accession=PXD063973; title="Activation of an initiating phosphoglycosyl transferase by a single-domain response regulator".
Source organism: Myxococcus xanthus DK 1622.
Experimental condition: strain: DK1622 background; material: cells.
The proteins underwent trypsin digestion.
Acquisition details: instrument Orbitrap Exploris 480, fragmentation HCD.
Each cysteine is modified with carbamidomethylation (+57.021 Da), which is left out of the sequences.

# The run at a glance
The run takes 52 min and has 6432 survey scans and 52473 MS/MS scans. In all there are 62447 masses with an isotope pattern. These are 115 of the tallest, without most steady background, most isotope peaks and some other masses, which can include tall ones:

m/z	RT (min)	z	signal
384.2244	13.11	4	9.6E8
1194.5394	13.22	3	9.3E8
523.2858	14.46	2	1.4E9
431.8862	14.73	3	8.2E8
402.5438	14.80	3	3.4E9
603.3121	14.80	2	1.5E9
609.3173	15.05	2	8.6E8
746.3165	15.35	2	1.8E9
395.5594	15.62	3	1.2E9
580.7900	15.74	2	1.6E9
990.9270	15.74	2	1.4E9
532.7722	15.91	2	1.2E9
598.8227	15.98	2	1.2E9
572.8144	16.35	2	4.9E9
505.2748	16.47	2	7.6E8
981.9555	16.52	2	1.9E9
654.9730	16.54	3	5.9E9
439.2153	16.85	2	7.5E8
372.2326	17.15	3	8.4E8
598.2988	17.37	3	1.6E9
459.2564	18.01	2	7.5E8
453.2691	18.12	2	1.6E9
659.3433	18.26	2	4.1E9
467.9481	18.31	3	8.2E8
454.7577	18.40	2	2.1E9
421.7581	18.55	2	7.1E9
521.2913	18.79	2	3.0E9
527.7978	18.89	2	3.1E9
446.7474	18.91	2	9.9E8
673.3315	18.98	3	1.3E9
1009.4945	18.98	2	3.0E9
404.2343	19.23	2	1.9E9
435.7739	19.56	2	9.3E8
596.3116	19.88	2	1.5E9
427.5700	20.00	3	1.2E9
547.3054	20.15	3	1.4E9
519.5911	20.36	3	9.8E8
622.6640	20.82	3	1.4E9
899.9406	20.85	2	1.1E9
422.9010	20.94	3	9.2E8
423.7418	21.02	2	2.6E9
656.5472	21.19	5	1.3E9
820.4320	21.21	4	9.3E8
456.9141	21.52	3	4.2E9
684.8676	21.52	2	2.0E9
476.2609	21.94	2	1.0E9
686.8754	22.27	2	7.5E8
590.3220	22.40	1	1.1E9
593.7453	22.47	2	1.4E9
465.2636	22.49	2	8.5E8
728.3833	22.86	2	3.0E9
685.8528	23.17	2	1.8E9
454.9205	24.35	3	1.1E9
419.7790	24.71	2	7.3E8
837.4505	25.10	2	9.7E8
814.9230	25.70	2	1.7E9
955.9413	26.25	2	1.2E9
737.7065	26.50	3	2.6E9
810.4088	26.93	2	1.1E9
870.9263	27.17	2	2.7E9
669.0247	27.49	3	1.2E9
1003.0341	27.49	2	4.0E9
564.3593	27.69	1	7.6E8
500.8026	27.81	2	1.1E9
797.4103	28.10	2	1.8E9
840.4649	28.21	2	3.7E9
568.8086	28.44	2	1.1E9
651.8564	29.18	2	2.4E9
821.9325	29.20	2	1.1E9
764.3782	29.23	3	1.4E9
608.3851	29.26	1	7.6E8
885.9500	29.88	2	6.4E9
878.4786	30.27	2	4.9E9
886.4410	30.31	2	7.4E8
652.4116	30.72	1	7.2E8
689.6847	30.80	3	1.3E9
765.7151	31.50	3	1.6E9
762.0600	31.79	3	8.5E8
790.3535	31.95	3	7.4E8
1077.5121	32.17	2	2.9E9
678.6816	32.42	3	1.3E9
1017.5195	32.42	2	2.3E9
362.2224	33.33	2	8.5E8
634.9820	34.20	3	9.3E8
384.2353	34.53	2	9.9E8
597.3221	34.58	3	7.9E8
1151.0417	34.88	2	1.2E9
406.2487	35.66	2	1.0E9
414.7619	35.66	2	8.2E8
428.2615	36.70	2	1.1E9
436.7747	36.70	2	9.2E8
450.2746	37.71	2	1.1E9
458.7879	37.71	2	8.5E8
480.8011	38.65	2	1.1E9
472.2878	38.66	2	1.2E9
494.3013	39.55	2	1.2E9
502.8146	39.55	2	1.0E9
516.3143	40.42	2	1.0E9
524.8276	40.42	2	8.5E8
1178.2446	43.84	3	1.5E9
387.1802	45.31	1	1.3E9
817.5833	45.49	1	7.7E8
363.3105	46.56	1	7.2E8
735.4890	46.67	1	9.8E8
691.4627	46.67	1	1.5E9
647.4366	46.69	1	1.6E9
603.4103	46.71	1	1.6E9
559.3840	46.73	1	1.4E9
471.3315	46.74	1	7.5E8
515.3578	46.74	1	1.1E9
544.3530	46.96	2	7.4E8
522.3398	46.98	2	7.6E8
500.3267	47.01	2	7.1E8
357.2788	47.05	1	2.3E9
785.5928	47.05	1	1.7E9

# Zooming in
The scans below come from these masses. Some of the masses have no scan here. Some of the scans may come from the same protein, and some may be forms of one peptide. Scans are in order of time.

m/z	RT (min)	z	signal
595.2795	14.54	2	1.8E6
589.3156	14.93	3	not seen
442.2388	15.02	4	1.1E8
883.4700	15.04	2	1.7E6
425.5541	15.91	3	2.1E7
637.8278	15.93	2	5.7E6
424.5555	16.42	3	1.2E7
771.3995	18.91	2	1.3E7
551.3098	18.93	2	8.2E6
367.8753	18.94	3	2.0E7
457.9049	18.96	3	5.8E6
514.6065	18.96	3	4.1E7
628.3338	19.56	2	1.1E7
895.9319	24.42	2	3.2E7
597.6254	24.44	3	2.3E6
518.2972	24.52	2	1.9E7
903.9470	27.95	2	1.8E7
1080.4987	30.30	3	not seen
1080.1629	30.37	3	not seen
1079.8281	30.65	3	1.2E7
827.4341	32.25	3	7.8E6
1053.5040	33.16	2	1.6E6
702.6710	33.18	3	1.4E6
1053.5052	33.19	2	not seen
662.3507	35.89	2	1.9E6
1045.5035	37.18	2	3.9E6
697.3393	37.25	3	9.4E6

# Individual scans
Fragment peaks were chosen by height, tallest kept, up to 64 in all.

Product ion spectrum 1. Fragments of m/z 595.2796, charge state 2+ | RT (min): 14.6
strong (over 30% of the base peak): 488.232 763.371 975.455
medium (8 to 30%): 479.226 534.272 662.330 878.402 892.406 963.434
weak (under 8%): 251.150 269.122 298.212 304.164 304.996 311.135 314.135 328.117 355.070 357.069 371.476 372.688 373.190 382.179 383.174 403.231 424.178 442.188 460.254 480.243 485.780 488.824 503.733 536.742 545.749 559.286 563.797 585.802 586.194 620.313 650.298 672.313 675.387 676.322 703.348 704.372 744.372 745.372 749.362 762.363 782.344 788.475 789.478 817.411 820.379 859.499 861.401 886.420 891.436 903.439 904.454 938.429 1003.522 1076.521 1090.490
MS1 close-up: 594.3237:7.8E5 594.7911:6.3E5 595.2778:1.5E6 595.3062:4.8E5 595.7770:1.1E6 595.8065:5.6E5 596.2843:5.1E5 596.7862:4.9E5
Peaks accounted for: y(8)^2 (488.232); y(8) (975.455); y(6) (763.371); y(7) (878.402); y(8)-H2O^2 (479.226); y(4) (534.272); y(5) (662.330); y(2) (304.164); y(9)^2 (545.749); y(3) (403.231); y(9) (1090.490); y(6)-H2O (745.372); PDT internal (314.135); y(6)-H2O^2 (373.190); y(9)-H2O^2 (536.742); DPD internal (328.117)
Leading candidate: VDPDTQMVER (confidence 0.99)
From: Uncharacterized protein (MXAN_3022, Q1D7Z2)

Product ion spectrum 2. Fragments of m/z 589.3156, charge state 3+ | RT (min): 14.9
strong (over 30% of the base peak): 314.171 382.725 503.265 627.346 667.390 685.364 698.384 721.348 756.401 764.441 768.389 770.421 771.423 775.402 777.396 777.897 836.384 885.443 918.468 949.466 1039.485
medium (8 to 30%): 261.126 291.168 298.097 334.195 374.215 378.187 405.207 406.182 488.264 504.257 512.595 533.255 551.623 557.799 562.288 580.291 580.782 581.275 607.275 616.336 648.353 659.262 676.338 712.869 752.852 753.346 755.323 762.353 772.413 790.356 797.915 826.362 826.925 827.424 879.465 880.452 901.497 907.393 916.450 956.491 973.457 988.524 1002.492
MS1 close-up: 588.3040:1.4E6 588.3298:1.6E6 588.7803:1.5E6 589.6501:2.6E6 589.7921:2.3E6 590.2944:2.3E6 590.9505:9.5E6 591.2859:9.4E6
Peaks accounted for: y(7)^2 (382.725); y(7) (764.441); y(14)^2 iso1 (777.897); y(14)^2 (777.396); y(14)-H2O^2 (768.389); y(6) (667.390); y(7)-NH3^2 (374.215); y(15)^2 iso1 (827.424); y(12)^2 (648.353); y(13)^2 (712.869); y(8) (901.497); y(15)^2 (826.925); y(15)^3 (551.623); y(9) (988.524); y(6)^2 (334.195); b(9) (1002.492)
Leading candidate: LVEEGHLSHPPAQVPR (confidence 0.99)
From: Lipoprotein (MXAN_6225, Q1CZ17)

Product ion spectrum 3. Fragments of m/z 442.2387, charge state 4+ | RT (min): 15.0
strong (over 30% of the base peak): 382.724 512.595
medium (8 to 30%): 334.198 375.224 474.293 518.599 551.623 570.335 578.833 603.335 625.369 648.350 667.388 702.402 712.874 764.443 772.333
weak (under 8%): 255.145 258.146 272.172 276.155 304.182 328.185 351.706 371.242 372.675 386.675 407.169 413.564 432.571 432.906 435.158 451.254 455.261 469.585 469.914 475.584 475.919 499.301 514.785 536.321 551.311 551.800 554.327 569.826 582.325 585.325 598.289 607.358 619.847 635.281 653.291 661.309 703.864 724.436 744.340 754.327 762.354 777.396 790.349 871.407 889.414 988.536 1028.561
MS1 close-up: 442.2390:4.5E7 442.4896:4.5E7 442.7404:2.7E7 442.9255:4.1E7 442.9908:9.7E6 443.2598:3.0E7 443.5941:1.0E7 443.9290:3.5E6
Same neutral mass as scan 2, in a different charge state and at about the same time. The peaks in common include that scan's y(6)^2, y(7), y(7)^2, y(9), y(12)^2, y(13)^2, y(14)^2 and y(15)^3.
Peaks accounted for: y(7)^2 (382.724); y(6) (667.388); y(7) (764.443); y(15)^3 (551.623); y(6)^2 (334.198); y(14)^3 (518.599); y(13)^2 (712.874); y(12)^2 (648.350); y(5) (570.335); y(10)^2 (551.311); y(12)^3 iso1 (432.906); y(14)^2 (777.396); y(4) (499.301); y(13)^3 iso1 (475.919); y(13)^3 (475.584); y(12)^3 (432.571); y(2) (272.172); y(11)^2 (619.847); y(11)^3 (413.564); y(9) (988.536); y(8)^2 (451.254); y(3) (371.242); y(2)-NH3 (255.145); y(13)-H2O^2 (703.864)
Leading candidate: LVEEGHLSHPPAQVPR (confidence 0.99)
From: Lipoprotein (MXAN_6225, Q1CZ17)

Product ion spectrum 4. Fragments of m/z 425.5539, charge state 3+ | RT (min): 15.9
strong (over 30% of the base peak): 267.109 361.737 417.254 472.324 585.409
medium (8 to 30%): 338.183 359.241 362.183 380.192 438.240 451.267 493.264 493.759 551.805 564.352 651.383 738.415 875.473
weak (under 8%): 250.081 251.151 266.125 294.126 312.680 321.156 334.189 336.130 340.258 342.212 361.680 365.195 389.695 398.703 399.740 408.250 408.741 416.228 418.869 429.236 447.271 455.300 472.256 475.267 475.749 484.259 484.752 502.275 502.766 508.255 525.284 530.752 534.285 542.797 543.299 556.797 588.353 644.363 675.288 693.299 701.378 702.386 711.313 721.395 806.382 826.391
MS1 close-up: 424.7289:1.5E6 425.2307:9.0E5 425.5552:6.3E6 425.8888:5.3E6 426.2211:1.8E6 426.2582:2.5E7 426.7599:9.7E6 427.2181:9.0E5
Peaks accounted for: y(3) (451.267); y(6) (738.415); y(2) (338.183); y(8)-NH3^2 (493.759); y(8)-H2O^2 (493.264); y(7)^2 (438.240); y(7) (875.473); y(5) (651.383); y(4) (564.352); y(9)^2 (551.805); y(7)-H2O^2 (429.236); b(7)-H2O (693.299); VQH internal (365.195); y(8)^2 (502.275); b(7) (711.313); y(2)-NH3 (321.156); b(8)-H2O (806.382); y(9)-H2O^2 iso1 (543.299); y(9)-H2O^2 (542.797); y(6)-NH3 (721.395)
Leading candidate: GDVQHSSLLYR (confidence 0.99)
From: Lipoprotein (MXAN_6225, Q1CZ17)

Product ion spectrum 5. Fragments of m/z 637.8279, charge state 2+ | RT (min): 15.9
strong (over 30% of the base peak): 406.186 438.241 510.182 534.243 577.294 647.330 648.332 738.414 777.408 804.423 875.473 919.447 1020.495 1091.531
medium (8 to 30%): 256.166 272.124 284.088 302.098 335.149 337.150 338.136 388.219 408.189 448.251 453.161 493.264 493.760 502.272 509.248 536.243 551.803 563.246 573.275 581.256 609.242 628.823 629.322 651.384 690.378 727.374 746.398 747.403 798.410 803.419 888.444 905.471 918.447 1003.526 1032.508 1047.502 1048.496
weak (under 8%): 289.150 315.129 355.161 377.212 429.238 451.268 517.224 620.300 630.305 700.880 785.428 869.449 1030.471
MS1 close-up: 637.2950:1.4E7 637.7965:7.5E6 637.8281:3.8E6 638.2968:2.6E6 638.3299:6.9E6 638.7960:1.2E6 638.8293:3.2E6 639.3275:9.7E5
Same neutral mass as scan 4, in a different charge state and at about the same time. The peaks in common include scan 4's y(3), y(5), y(6), y(7), y(7)^2, y(8)^2 and y(9)^2.
Peaks accounted for: y(7) (875.473); y(6) (738.414); y(7)^2 (438.241); y(8)-NH3^2 (493.760); y(5) (651.384); y(8) (1003.526); b(3) (272.124); y(9)^2 (551.803); y(8)-H2O^2 (493.264); parent-H2O^2 (628.823); y(8)^2 (502.272); y(3) (451.268); y(7)-H2O^2 (429.238)
Leading candidate: GDVQHSSLLYR (confidence 0.99)
From: Lipoprotein (MXAN_6225, Q1CZ17)

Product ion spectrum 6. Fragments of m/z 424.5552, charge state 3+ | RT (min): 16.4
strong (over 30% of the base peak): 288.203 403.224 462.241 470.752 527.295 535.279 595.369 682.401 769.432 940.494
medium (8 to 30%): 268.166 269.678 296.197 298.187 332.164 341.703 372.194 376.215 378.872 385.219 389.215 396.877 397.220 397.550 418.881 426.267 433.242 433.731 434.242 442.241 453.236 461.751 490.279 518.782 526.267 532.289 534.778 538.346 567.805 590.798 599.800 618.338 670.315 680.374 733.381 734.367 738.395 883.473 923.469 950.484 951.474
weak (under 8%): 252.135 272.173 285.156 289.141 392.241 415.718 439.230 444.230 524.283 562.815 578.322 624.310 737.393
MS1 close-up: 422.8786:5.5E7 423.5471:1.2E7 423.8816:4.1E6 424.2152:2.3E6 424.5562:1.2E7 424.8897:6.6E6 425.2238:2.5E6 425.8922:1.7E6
Peaks accounted for: parent-CH4SO^3 (403.224); y(5) (595.369); y(9)^2 (470.752); y(6) (682.401); y(7) (769.432); y(2) (288.203); y(9)-NH3^2 (462.241); y(9) (940.494); y(10)^2 (527.295); b(3) (332.164); y(7)^2 (385.219); y(4) (538.346); y(8)-NH3^2 (433.731); y(6)^2 (341.703); y(5)^2 (298.187); y(8)^2 (442.241); b(3)-CH4SO (268.166); b(8)-CH4SO (670.315); y(9)-NH3 (923.469); y(9)-H2O^2 (461.751); y(8) (883.473); parent-NH3^3 (418.881); y(10)-NH3^2 (518.782); y(7)-H2O^2 (376.215); y(4)^2 (269.678); LGN internal (285.156); y(11)^2 (562.815); b(5)-CH4SO (439.230)
Leading candidate: M[Oxidation]ALGNSSGLHLR (confidence 0.99)
From: Lipoprotein (MXAN_6225, Q1CZ17)

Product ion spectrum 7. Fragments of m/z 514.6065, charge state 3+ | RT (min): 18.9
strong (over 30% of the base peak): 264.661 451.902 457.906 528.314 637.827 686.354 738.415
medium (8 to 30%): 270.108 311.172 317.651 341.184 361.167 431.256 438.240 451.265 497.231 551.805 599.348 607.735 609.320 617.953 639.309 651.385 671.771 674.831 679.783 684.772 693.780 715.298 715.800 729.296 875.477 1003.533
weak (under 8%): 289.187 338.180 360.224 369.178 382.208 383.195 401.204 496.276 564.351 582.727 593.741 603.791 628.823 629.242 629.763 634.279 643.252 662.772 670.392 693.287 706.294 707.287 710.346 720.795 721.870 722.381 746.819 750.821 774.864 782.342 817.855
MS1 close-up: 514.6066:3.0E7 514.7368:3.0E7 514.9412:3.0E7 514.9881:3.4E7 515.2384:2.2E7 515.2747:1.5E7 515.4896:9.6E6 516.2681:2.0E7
Compared with scan 5, the neutral mass is about 267.16 Da heavier. Recurring here: scan 5's y(3), y(5), y(6), y(7), y(7)^2, y(8) and y(9)^2.
Peaks accounted for: y(12)^3 (457.906); y(12)^2 (686.354); y(11)^2 (637.827); y(6) (738.415); y(7) (875.477); y(5) (651.385); PGD internal (270.108); y(8) (1003.533); y(7)^2 (438.240); y(10)^2 (609.320); y(3) (451.265); y(9)^2 (551.805); PGDV internal (369.178); y(4) (564.351); y(11)-H2O^2 (628.823); y(13)^2 (721.870); y(2) (338.180)
Leading candidate: VAPGDVQHSSLLYR (confidence 0.99)
From: Lipoprotein (MXAN_6225, Q1CZ17)

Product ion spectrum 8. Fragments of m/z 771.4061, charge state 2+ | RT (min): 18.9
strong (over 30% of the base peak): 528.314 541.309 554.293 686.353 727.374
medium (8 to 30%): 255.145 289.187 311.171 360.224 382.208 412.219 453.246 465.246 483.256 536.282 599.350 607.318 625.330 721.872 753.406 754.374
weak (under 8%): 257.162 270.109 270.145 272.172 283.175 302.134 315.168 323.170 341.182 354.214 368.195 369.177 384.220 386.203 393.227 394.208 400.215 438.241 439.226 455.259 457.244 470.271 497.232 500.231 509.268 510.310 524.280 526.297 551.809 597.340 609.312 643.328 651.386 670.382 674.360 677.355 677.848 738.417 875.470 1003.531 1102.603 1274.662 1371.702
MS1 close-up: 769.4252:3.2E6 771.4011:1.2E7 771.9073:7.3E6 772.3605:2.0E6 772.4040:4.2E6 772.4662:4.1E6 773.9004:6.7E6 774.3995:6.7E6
Same neutral mass as scan 7, in a different charge state and at about the same time. The peaks in common include scan 7's y(6), y(7), y(7)^2, y(8), y(9)^2, y(10)^2, y(12)^2 and y(13)^2.
Peaks accounted for: y(12)^2 (686.353); y(13)^2 (721.872); y(7) (875.470); y(8) (1003.531); y(6) (738.417); y(12) (1371.702); y(12)-NH3^2 (677.848); y(12)-H2O^2 (677.355); y(9) (1102.603); y(11) (1274.662); y(7)^2 (438.241); y(9)^2 (551.809); y(5) (651.386); y(10)^2 (609.312)
Leading candidate: VAPGDVQHSSLLYR (confidence 0.99)
From: Lipoprotein (MXAN_6225, Q1CZ17)

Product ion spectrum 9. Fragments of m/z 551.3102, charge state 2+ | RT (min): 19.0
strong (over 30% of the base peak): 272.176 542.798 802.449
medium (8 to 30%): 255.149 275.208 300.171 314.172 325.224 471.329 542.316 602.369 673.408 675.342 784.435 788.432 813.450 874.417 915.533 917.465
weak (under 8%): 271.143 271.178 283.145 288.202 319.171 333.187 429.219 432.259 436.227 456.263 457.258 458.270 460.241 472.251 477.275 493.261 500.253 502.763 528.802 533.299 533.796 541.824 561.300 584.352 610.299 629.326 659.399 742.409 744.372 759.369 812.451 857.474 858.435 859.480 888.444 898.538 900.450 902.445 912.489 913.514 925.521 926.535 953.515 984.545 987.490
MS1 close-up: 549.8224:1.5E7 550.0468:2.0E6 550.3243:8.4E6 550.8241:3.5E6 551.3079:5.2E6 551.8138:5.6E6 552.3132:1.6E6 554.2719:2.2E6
Peaks accounted for: a(2) (272.176); y(7) (802.449); parent-NH3^2 (542.798); y(4) (471.329); y(8) (915.533); y(6) (673.408); b(2) (300.171); y(7)-H2O (784.435); PVK internal (325.224); IEA internal (314.172); y(2) (275.208); y(5) (602.369); b(4) (500.253); y(8)^2 (458.270); MPVK internal (456.263)
Leading candidate: WIEAMPVKK (confidence 0.99)
From: Lipoprotein (MXAN_6225, Q1CZ17)

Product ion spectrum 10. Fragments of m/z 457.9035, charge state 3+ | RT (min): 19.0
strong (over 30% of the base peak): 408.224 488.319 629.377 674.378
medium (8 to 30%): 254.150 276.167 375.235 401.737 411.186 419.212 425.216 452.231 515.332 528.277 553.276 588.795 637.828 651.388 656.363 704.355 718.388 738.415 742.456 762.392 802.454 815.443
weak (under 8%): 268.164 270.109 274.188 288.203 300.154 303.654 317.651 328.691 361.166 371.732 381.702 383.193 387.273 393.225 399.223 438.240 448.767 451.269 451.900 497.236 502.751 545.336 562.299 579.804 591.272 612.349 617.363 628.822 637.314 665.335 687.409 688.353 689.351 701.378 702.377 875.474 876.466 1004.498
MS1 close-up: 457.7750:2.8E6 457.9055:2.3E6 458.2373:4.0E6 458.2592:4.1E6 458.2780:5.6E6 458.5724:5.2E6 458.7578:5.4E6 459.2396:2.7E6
Compared with scan 5, this peptide measures about 97.05 Da heavier. Recurring here: scan 5's y(3), y(5), y(6), y(7) and y(7)^2.
Peaks accounted for: y(11)^2 (637.828); y(6) (738.415); y(5) (651.388); parent-NH3^3 (452.231); y(7) (875.474); y(7)^2 (438.240); parent-H2O^3 (451.900); y(11)-H2O^2 (628.822); b(6)^2 (317.651); b(5) (497.236); b(3) (270.109); b(7)^2 (361.166); y(3) (451.269)
Leading candidate: PGDVQHSSLLYR (confidence 0.70); else something else (confidence 0.30)
From: Lipoprotein (MXAN_6225, Q1CZ17), if the peptide is right

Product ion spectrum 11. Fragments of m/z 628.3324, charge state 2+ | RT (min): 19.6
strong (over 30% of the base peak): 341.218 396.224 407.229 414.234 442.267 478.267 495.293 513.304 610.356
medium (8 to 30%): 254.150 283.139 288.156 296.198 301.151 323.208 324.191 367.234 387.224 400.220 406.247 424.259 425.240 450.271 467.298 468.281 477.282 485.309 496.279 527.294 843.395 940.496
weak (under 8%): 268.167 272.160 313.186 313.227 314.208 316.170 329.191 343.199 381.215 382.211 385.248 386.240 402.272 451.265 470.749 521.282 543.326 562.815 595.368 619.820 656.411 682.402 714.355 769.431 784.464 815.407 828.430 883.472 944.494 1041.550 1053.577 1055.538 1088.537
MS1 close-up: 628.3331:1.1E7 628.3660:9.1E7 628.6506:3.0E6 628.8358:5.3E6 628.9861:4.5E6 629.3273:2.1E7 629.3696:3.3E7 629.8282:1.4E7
Compared with scan 6, this peptide measures about 15.99 Da lighter. The peaks in common include scan 6's y(5), y(6), y(7), y(8), y(9), y(9)^2, y(10)^2 and y(11)^2. Moved by the same mass: that scan's b(3) to 316.170.
Peaks accounted for: y(9) (940.496); y(10)^2 (527.294); y(7) (769.431); y(10) (1053.577); y(6) (682.402); y(8) (883.472); parent-NH3^2 (619.820); y(5) (595.368); b(3) (316.170); y(11)^2 (562.815); y(9)^2 (470.749)
Leading candidate: MALGNSSGLHLR (confidence 0.90)
From: Lipoprotein (MXAN_6225, Q1CZ17)

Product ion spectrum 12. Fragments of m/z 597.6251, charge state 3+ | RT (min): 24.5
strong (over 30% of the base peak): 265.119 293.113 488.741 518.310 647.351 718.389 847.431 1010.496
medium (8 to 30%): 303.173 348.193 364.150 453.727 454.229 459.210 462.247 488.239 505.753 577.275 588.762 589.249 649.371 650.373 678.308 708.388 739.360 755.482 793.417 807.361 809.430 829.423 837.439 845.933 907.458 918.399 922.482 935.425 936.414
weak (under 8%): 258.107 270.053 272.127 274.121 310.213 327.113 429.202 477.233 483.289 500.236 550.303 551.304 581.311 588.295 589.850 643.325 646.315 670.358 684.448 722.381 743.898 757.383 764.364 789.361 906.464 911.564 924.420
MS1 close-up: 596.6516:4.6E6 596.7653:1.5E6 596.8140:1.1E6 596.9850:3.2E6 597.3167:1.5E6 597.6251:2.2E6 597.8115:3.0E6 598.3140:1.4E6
Peaks accounted for: y(6) (807.361); y(7) (935.425); y(5) (678.308); y(7)-NH3 (918.399); y(4) (577.275); y(3) (462.247); y(13)^2 (739.360); y(7)-H2O^2 (459.210); y(11)^2 (646.315); b(5) (500.236); y(6)-H2O (789.361); b(8) (757.383)
Leading candidate: LEAGELGSVQETDTWR (confidence 0.90)
From: Lipoprotein (MXAN_6225, Q1CZ17)

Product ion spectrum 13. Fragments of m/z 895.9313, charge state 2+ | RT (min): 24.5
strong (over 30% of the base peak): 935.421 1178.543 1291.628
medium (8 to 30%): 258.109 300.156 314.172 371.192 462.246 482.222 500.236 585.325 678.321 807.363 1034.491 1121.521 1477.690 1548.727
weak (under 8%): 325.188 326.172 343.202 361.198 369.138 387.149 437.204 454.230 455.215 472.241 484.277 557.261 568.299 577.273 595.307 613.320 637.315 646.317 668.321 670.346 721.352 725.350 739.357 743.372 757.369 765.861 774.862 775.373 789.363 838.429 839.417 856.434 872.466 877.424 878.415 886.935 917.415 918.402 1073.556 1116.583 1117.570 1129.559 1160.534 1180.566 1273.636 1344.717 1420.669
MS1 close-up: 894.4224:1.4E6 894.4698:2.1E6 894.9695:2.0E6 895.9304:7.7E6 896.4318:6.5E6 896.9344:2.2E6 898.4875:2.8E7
Same neutral mass as scan 12, in a different charge state and at about the same time. Recurring here: that scan's b(5), b(8), y(3), y(4), y(5), y(6), y(7) and y(11)^2.
Peaks accounted for: y(10) (1178.543); y(11) (1291.628); y(7) (935.421); y(9) (1121.521); b(5) (500.236); y(8) (1034.491); y(6) (807.363); QE internal (258.109); y(14) (1548.727); y(13) (1477.690); b(4) (371.192); y(5) (678.321); y(3) (462.246); GEL internal (300.156); b(3) (314.172); b(5)-H2O (482.222); a(6) (585.325); y(12) (1420.669); y(11)^2 (646.317); a(5) (472.241); y(14)^2 (774.862); y(4) (577.273); EAGE internal (387.149); b(6) (613.320); y(2) (361.198); y(7)-NH3 (918.402); y(14)-H2O^2 (765.861); y(10)-H2O (1160.534); b(6)-H2O (595.307); b(8) (757.369); b(9)-H2O (838.429); y(7)-H2O (917.415); b(7) (670.346); b(9) (856.434); y(11)-H2O^2 (637.315)
Leading candidate: LEAGELGSVQETDTWR (confidence 0.99)
From: Lipoprotein (MXAN_6225, Q1CZ17)

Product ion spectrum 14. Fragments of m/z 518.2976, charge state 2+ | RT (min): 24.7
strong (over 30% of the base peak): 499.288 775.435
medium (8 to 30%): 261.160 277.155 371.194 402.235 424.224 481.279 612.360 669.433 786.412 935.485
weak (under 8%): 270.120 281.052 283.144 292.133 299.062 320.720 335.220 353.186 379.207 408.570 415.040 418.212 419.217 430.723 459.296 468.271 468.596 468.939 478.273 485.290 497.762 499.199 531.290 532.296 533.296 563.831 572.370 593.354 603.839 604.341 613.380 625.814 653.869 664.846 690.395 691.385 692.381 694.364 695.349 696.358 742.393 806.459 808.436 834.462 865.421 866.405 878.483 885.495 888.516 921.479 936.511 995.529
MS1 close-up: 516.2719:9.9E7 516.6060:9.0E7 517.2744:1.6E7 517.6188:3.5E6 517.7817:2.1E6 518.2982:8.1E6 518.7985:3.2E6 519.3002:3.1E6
Peaks accounted for: y(5) (499.288); y(7) (775.435); b(2) (261.160); y(5)-H2O (481.279); IY internal (277.155); y(4) (402.235); b(3) (424.224); y(8) (888.516)
Leading candidate: FIYLPPGTK (confidence 0.99)
From: Lipoprotein (MXAN_6225, Q1CZ17)

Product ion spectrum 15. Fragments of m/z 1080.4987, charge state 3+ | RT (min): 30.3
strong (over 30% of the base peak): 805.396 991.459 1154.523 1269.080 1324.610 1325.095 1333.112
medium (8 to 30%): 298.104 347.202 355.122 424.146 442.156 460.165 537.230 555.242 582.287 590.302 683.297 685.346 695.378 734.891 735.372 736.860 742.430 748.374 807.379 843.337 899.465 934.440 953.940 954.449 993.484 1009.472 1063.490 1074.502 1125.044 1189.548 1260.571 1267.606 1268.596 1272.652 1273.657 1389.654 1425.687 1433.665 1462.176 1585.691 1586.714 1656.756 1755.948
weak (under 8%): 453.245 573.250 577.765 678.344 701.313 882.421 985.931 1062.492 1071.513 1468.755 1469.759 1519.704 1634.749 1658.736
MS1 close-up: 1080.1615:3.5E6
Peaks accounted for: y(10) (991.459); y(11) (1154.523); y(13) (1324.610); y(8) (805.396); y(23)^2 (1269.080); y(24)^2 (1333.112); b(5)-H2O (442.156); y(15) (1585.691); y(20)^2 (1074.502); b(6)-H2O (555.242); y(14) (1425.687); y(16) (1656.756); y(9) (934.440); y(21)^2 (1125.044); y(18)^2 iso1 (954.449); y(25)^2 (1389.654); b(3)-H2O (298.104); y(7) (748.374); b(5) (460.165); y(19)-NH3^2 (1009.472); y(12) (1267.606); y(5) (590.302); y(23)-NH3^2 (1260.571); y(18)^2 (953.940); b(4)-H2O (355.122); y(3) (347.202); b(7)-H2O (683.297); b(8)-H2O (843.337); b(7) (701.313); b(18)^2 (985.931); b(15)-H2O (1634.749); y(11)^2 (577.765); b(6) (573.250)
Leading candidate: EAN[Deamidated]GSIQCQTLQHLACTGLYGEGGTGWATR at M+2 (confidence 0.90)
From: Lipoprotein (MXAN_6225, Q1CZ17)

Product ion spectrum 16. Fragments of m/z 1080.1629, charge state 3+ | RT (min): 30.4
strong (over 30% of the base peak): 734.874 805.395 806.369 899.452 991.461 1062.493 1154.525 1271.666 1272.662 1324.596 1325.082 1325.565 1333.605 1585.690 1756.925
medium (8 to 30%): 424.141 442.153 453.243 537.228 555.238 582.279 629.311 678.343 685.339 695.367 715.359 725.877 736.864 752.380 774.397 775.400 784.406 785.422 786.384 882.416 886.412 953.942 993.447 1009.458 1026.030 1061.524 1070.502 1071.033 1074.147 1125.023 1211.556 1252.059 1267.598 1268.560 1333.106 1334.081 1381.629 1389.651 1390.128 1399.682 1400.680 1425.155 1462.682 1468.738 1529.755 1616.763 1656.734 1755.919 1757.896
Peaks accounted for: y(10) (991.461); y(11) (1154.525); b(25)^2 (1324.596); y(24)^2 iso1 (1333.605); y(8) (805.395); y(15) (1585.690); b(5)-H2O (442.153); y(24)^2 (1333.106); y(25)^2 (1389.651); y(19)-NH3^2 (1009.458); y(18)^2 (953.942); y(21)^2 (1125.023); y(16) (1656.734); y(12) (1267.598); b(6)-H2O (555.238); parent-NH3^3 (1074.147)
Leading candidate: EAN[Deamidated]GSIQCQTLQHLACTGLYGEGGTGWATR at M+1 (confidence 0.90)
From: Lipoprotein (MXAN_6225, Q1CZ17)

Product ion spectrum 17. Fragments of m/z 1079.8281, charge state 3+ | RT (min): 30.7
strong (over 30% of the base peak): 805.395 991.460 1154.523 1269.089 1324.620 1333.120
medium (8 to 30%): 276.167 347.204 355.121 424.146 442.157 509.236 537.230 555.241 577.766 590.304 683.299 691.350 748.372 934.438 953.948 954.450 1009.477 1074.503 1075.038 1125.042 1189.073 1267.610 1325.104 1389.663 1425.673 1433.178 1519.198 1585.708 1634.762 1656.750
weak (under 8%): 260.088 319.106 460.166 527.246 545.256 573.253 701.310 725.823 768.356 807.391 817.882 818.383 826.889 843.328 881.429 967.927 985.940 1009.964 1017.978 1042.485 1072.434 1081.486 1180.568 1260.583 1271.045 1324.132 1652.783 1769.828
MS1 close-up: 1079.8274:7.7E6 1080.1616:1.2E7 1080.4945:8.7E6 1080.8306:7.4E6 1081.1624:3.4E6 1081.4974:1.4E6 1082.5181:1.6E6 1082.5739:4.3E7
Peaks accounted for: y(10) (991.460); y(11) (1154.523); y(13) (1324.620); y(8) (805.395); y(23)^2 (1269.089); y(24)^2 (1333.120); y(15) (1585.708); b(5)-H2O (442.157); y(14) (1425.673); y(16) (1656.750); y(9) (934.438); y(21)^2 (1125.042); b(6)-H2O (555.241); y(18)^2 iso1 (954.450); y(3) (347.204); y(12) (1267.610); y(5) (590.304); y(7) (748.372); b(15)-H2O (1634.762); y(18)^2 (953.948); y(25)^2 (1389.663); y(28)^2 (1519.198); y(2) (276.167); y(6) (691.350); y(22)^2 (1189.073); y(11)^2 (577.766); y(26)^2 (1433.178); b(7)-H2O (683.299); y(22)-NH3^2 (1180.568); b(15)-NH3^2 (818.383); b(6) (573.253); y(17) (1769.828); y(23)-NH3^2 (1260.583); b(15)-H2O^2 (817.882); b(7) (701.310); y(19)^2 (1017.978); b(15) (1652.783); b(5) (460.166); b(8)-H2O (843.328); b(19)^2 (1042.485); b(10)-H2O (1072.434); b(18)^2 (985.940); b(13)-H2O^2 (725.823); CTG internal (319.106); b(15)^2 (826.889); N[Deamidated]GS internal (260.088); a(6) (545.256)
Leading candidate: EAN[Deamidated]GSIQCQTLQHLACTGLYGEGGTGWATR (confidence 0.95)
From: Lipoprotein (MXAN_6225, Q1CZ17)

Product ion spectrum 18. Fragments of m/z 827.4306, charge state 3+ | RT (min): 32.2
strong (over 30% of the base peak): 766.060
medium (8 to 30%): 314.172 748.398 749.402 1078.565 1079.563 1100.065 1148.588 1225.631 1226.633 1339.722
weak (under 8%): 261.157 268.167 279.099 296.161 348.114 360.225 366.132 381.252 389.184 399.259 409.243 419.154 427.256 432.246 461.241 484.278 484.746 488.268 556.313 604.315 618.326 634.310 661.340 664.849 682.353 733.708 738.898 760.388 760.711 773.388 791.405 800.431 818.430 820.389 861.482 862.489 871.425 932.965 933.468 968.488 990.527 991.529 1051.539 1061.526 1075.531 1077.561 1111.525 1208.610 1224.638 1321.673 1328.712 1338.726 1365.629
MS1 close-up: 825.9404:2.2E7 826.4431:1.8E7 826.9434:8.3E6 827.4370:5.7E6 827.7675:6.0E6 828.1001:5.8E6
Peaks accounted for: y(20)^3 (766.060); y(19)^2 (1100.065); y(20)^2 (1148.588); y(7) (820.389); y(8) (933.468); y(6) (634.310); y(4) (432.246); y(9) (1061.526); y(12)^2 (664.849); y(19)^3 (733.708); y(18)^2 (1051.539)
Leading candidate: AIPPEVRPYEPGLQLWSDGLDK (confidence 0.90)
From: Lipoprotein (MXAN_6225, Q1CZ17)

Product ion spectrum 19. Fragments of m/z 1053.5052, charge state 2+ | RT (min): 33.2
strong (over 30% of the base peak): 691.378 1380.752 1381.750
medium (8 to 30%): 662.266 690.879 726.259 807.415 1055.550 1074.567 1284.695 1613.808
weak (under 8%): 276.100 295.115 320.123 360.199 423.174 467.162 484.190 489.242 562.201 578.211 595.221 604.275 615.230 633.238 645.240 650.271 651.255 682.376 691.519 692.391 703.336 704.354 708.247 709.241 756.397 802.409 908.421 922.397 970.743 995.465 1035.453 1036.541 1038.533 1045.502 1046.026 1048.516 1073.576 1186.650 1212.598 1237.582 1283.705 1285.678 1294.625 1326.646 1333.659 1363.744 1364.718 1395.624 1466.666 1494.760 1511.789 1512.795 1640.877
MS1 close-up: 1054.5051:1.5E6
Peaks accounted for: y(13) (1380.752); y(13)^2 iso1 (691.378); y(13)^2 (690.879); b(6) (726.259); y(10)-H2O (1055.550); b(6)-CH4SO (662.266); y(4) (489.242); y(6) (703.336); y(14) iso1 (1512.795); b(5) (595.221); y(10) (1073.576); y(5) (604.275); y(12) (1283.705); b(6)-NH3 (709.241); y(7) (802.409); y(14) (1511.789); FM[Oxidation]Q internal (423.174); b(4) (467.162); b(3) (320.123); y(13)-NH3 (1363.744); y(11) (1186.650); b(6)-H2O (708.247); y(14)^2 (756.397); y(14)-NH3 (1494.760); y(13)-NH3^2 (682.376); y(3) (360.199)
Leading candidate: GDFM[Oxidation]QMPPLGTLVVDEQGR (confidence 0.99)
From: Lipoprotein (MXAN_6225, Q1CZ17)

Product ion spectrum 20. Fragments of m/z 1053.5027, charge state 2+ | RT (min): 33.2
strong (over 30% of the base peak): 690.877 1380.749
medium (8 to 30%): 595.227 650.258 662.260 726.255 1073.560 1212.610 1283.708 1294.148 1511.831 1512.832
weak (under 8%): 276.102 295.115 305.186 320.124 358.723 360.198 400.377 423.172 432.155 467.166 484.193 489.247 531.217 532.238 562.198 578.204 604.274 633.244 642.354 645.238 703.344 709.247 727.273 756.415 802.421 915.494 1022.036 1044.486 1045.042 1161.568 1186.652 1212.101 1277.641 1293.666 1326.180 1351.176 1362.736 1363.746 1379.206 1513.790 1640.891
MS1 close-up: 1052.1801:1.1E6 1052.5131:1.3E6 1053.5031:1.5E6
Same precursor as scan 19 and at about the same time. Shared peaks include scan 19's y(6), y(7), y(10), y(11), y(12), y(13), y(13)^2 and y(14)^2.
Peaks accounted for: y(13) (1380.749); y(13)^2 (690.877); b(6) (726.255); y(12) (1283.708); y(10) (1073.560); b(6)-CH4SO (662.260); b(5) (595.227); b(6)-NH3 (709.247); b(4) (467.166); y(6) (703.344); y(7) (802.421); M[Oxidation]Q internal (276.102); y(4) (489.247); y(13)-NH3 (1363.746); y(13)-H2O (1362.736); y(5) (604.274); FM[Oxidation]Q internal (423.172); b(3) (320.124); y(11) (1186.652); y(3) (360.198); y(14)^2 (756.415); parent-H2O^2 (1044.486); b(5)-NH3 (578.204); y(8) (915.494); y(12)^2 (642.354); FM[Oxidation] internal (295.115)
Leading candidate: GDFM[Oxidation]QMPPLGTLVVDEQGR (confidence 0.98)
From: Lipoprotein (MXAN_6225, Q1CZ17)

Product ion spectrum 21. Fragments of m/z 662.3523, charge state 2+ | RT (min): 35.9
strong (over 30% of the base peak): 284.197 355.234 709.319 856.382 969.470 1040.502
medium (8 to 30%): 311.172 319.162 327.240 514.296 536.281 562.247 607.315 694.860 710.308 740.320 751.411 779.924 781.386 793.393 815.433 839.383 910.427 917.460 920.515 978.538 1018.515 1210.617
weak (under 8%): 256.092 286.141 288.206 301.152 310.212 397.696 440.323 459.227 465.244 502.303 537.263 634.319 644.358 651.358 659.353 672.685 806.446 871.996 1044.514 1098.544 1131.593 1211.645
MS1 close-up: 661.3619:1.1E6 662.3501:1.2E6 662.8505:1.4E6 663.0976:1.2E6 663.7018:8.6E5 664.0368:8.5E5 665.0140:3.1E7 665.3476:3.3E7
Peaks accounted for: y(7) (856.382); y(8) (969.470); y(9) (1040.502); b(4) (355.234); b(3) (284.197); y(6) (709.319); a(4) (327.240); y(5) (562.247); y(11) (1210.617); y(3) (319.162); y(3)-H2O (301.152)
Leading candidate: LGLAIFFNEDGK (confidence 0.99)
From: Uncharacterized protein (MXAN_3022, Q1D7Z2)
Likely interfering peptide: DSAPGAPAAAPLAGLASVITHEHPELR (4+, m/z 662.85): y(2) (288.206); y(4) (514.296); y(5) (651.358); y(7) (917.460); y(9) (1131.593)

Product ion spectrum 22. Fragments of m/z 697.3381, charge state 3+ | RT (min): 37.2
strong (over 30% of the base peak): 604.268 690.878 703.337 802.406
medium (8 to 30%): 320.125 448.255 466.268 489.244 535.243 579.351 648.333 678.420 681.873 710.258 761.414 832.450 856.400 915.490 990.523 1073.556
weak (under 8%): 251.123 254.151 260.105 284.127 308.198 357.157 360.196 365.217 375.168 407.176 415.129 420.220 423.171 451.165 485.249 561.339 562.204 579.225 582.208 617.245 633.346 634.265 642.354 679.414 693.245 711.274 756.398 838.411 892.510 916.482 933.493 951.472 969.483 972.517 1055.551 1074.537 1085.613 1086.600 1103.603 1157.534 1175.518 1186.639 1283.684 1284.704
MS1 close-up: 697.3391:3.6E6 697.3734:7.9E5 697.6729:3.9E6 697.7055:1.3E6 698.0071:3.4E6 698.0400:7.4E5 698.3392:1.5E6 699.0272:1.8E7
Relative to scan 20, this peptide measures about 16.00 Da lighter. The peaks in common include that scan's y(7), y(8), y(10), y(11), y(12), y(12)^2, y(13)^2 and y(14)^2. Moved by the same mass: scan 20's b(4) to 451.165, b(5) to 579.225, b(6) to 710.258.
Peaks accounted for: y(13)^2 (690.878); y(6) (703.337); y(7) (802.406); y(5) (604.268); b(3) (320.125); y(4) (489.244); y(13)-H2O^2 (681.873); b(6) (710.258); y(10) (1073.556); PPLGT internal (466.268); y(8) (915.490); PPLGTL internal (579.351); b(4) (451.165); y(12)^2 (642.354); b(5) (579.225); y(12) (1283.684); b(11) (1175.518); MQ internal (260.105); y(3) (360.196); PPL internal (308.198); FMQ internal (407.176); b(5)-NH3 (562.204); y(11) (1186.639); QMP internal (357.157); y(14)^2 (756.398); a(4) (423.171); y(10)-H2O (1055.551); b(6)-NH3 (693.245); y(12)-H2O^2 (633.346); PPLG internal (365.217)
Leading candidate: GDFMQMPPLGTLVVDEQGR (confidence 0.99)
From: Lipoprotein (MXAN_6225, Q1CZ17)

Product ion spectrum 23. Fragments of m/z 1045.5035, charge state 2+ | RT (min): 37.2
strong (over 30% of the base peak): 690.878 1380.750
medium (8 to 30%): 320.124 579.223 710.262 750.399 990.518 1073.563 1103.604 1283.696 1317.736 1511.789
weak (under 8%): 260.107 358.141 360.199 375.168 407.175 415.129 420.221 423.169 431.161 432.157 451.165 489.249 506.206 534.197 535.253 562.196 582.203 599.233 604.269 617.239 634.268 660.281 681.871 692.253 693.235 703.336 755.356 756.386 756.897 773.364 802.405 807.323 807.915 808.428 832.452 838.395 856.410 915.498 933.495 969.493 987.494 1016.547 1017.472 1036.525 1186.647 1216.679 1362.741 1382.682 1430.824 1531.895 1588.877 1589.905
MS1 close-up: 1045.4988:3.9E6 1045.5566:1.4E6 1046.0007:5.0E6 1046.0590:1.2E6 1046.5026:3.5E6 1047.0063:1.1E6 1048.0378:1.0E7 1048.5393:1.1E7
Same neutral mass as scan 22, at another charge and at about the same time. Shared peaks include scan 22's y(5), y(6), y(7), y(8), y(10), y(11), y(12) and y(13)^2.
Peaks accounted for: y(13) (1380.750); y(13)^2 (690.878); b(6) (710.262); y(12) (1283.696); y(14) (1511.789); y(10) (1073.563); b(3) (320.124); b(5) (579.223); b(5)-NH3 (562.196); b(4) (451.165); y(5) (604.269); y(4) (489.249); FMQ internal (407.175); MQ internal (260.107); y(6) (703.336); y(7) (802.405); y(13)-H2O (1362.741); b(6)-NH3 (693.235); y(9) (1016.547); y(13)-H2O^2 (681.871); a(4) (423.169); y(8) (915.498); y(3) (360.199); y(11) (1186.647); b(6)-H2O (692.253); b(7) (807.323)
Leading candidate: GDFMQMPPLGTLVVDEQGR (confidence 0.99)
From: Lipoprotein (MXAN_6225, Q1CZ17)
Likely interfering peptide: ATEEAGTLTIIGTALIDTGSR (2+, m/z 1045.56): y(4) (420.221); b(7) (660.281); b(8) (773.364); y(8) (832.452); y(9) (933.495); b(10) (987.494); y(10) (990.518); y(11) (1103.604); y(13) (1317.736); y(14) (1430.824)

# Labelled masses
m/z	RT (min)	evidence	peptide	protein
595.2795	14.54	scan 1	VDPDTQMVER	Uncharacterized protein (Q1D7Z2)
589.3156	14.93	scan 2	LVEEGHLSHPPAQVPR	Lipoprotein (Q1CZ17)
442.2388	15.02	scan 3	LVEEGHLSHPPAQVPR	Lipoprotein (Q1CZ17)
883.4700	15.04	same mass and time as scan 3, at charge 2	LVEEGHLSHPPAQVPR	Lipoprotein (Q1CZ17)
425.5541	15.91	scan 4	GDVQHSSLLYR	Lipoprotein (Q1CZ17)
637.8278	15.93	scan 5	GDVQHSSLLYR	Lipoprotein (Q1CZ17)
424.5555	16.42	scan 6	M[Oxidation]ALGNSSGLHLR	Lipoprotein (Q1CZ17)
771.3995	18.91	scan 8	VAPGDVQHSSLLYR	Lipoprotein (Q1CZ17)
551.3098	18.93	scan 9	WIEAMPVKK	Lipoprotein (Q1CZ17)
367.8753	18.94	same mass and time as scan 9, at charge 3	WIEAMPVKK	Lipoprotein (Q1CZ17)
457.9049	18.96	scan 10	PGDVQHSSLLYR (uncertain)	Lipoprotein (Q1CZ17), if the peptide is right
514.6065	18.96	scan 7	VAPGDVQHSSLLYR	Lipoprotein (Q1CZ17)
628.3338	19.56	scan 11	MALGNSSGLHLR	Lipoprotein (Q1CZ17)
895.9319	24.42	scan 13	LEAGELGSVQETDTWR	Lipoprotein (Q1CZ17)
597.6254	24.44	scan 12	LEAGELGSVQETDTWR	Lipoprotein (Q1CZ17)
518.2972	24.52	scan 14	FIYLPPGTK	Lipoprotein (Q1CZ17)
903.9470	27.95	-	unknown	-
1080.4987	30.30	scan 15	EAN[Deamidated]GSIQCQTLQHLACTGLYGEGGTGWATR at M+2	Lipoprotein (Q1CZ17)
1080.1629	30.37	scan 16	EAN[Deamidated]GSIQCQTLQHLACTGLYGEGGTGWATR at M+1	Lipoprotein (Q1CZ17)
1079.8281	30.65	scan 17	EAN[Deamidated]GSIQCQTLQHLACTGLYGEGGTGWATR	Lipoprotein (Q1CZ17)
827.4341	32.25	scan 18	AIPPEVRPYEPGLQLWSDGLDK	Lipoprotein (Q1CZ17)
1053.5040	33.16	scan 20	GDFM[Oxidation]QMPPLGTLVVDEQGR	Lipoprotein (Q1CZ17)
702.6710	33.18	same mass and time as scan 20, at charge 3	GDFM[Oxidation]QMPPLGTLVVDEQGR	Lipoprotein (Q1CZ17)
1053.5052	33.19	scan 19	GDFM[Oxidation]QMPPLGTLVVDEQGR	Lipoprotein (Q1CZ17)
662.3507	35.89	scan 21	LGLAIFFNEDGK	Uncharacterized protein (Q1D7Z2)
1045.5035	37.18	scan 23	GDFMQMPPLGTLVVDEQGR	Lipoprotein (Q1CZ17)
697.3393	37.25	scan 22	GDFMQMPPLGTLVVDEQGR	Lipoprotein (Q1CZ17)

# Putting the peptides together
- Scans 1 and 21: 2 peptides of Uncharacterized protein (MXAN_3022, Q1D7Z2). These scans cover residues 85-94 and 144-155 of its 169 residues.
- Scans 2, 3, 4, 5, 6, 7, 8, 9, 11, 12, 13, 14, 15, 16, 17, 18, 19, 20, 22 and 23: 10 peptides of Lipoprotein (MXAN_6225, Q1CZ17). These scans cover residues 53-104, 107-115, 226-241, 269-296, 318-331, 336-354 and 360-368 of its 370 residues. Scan 10 may belong here too.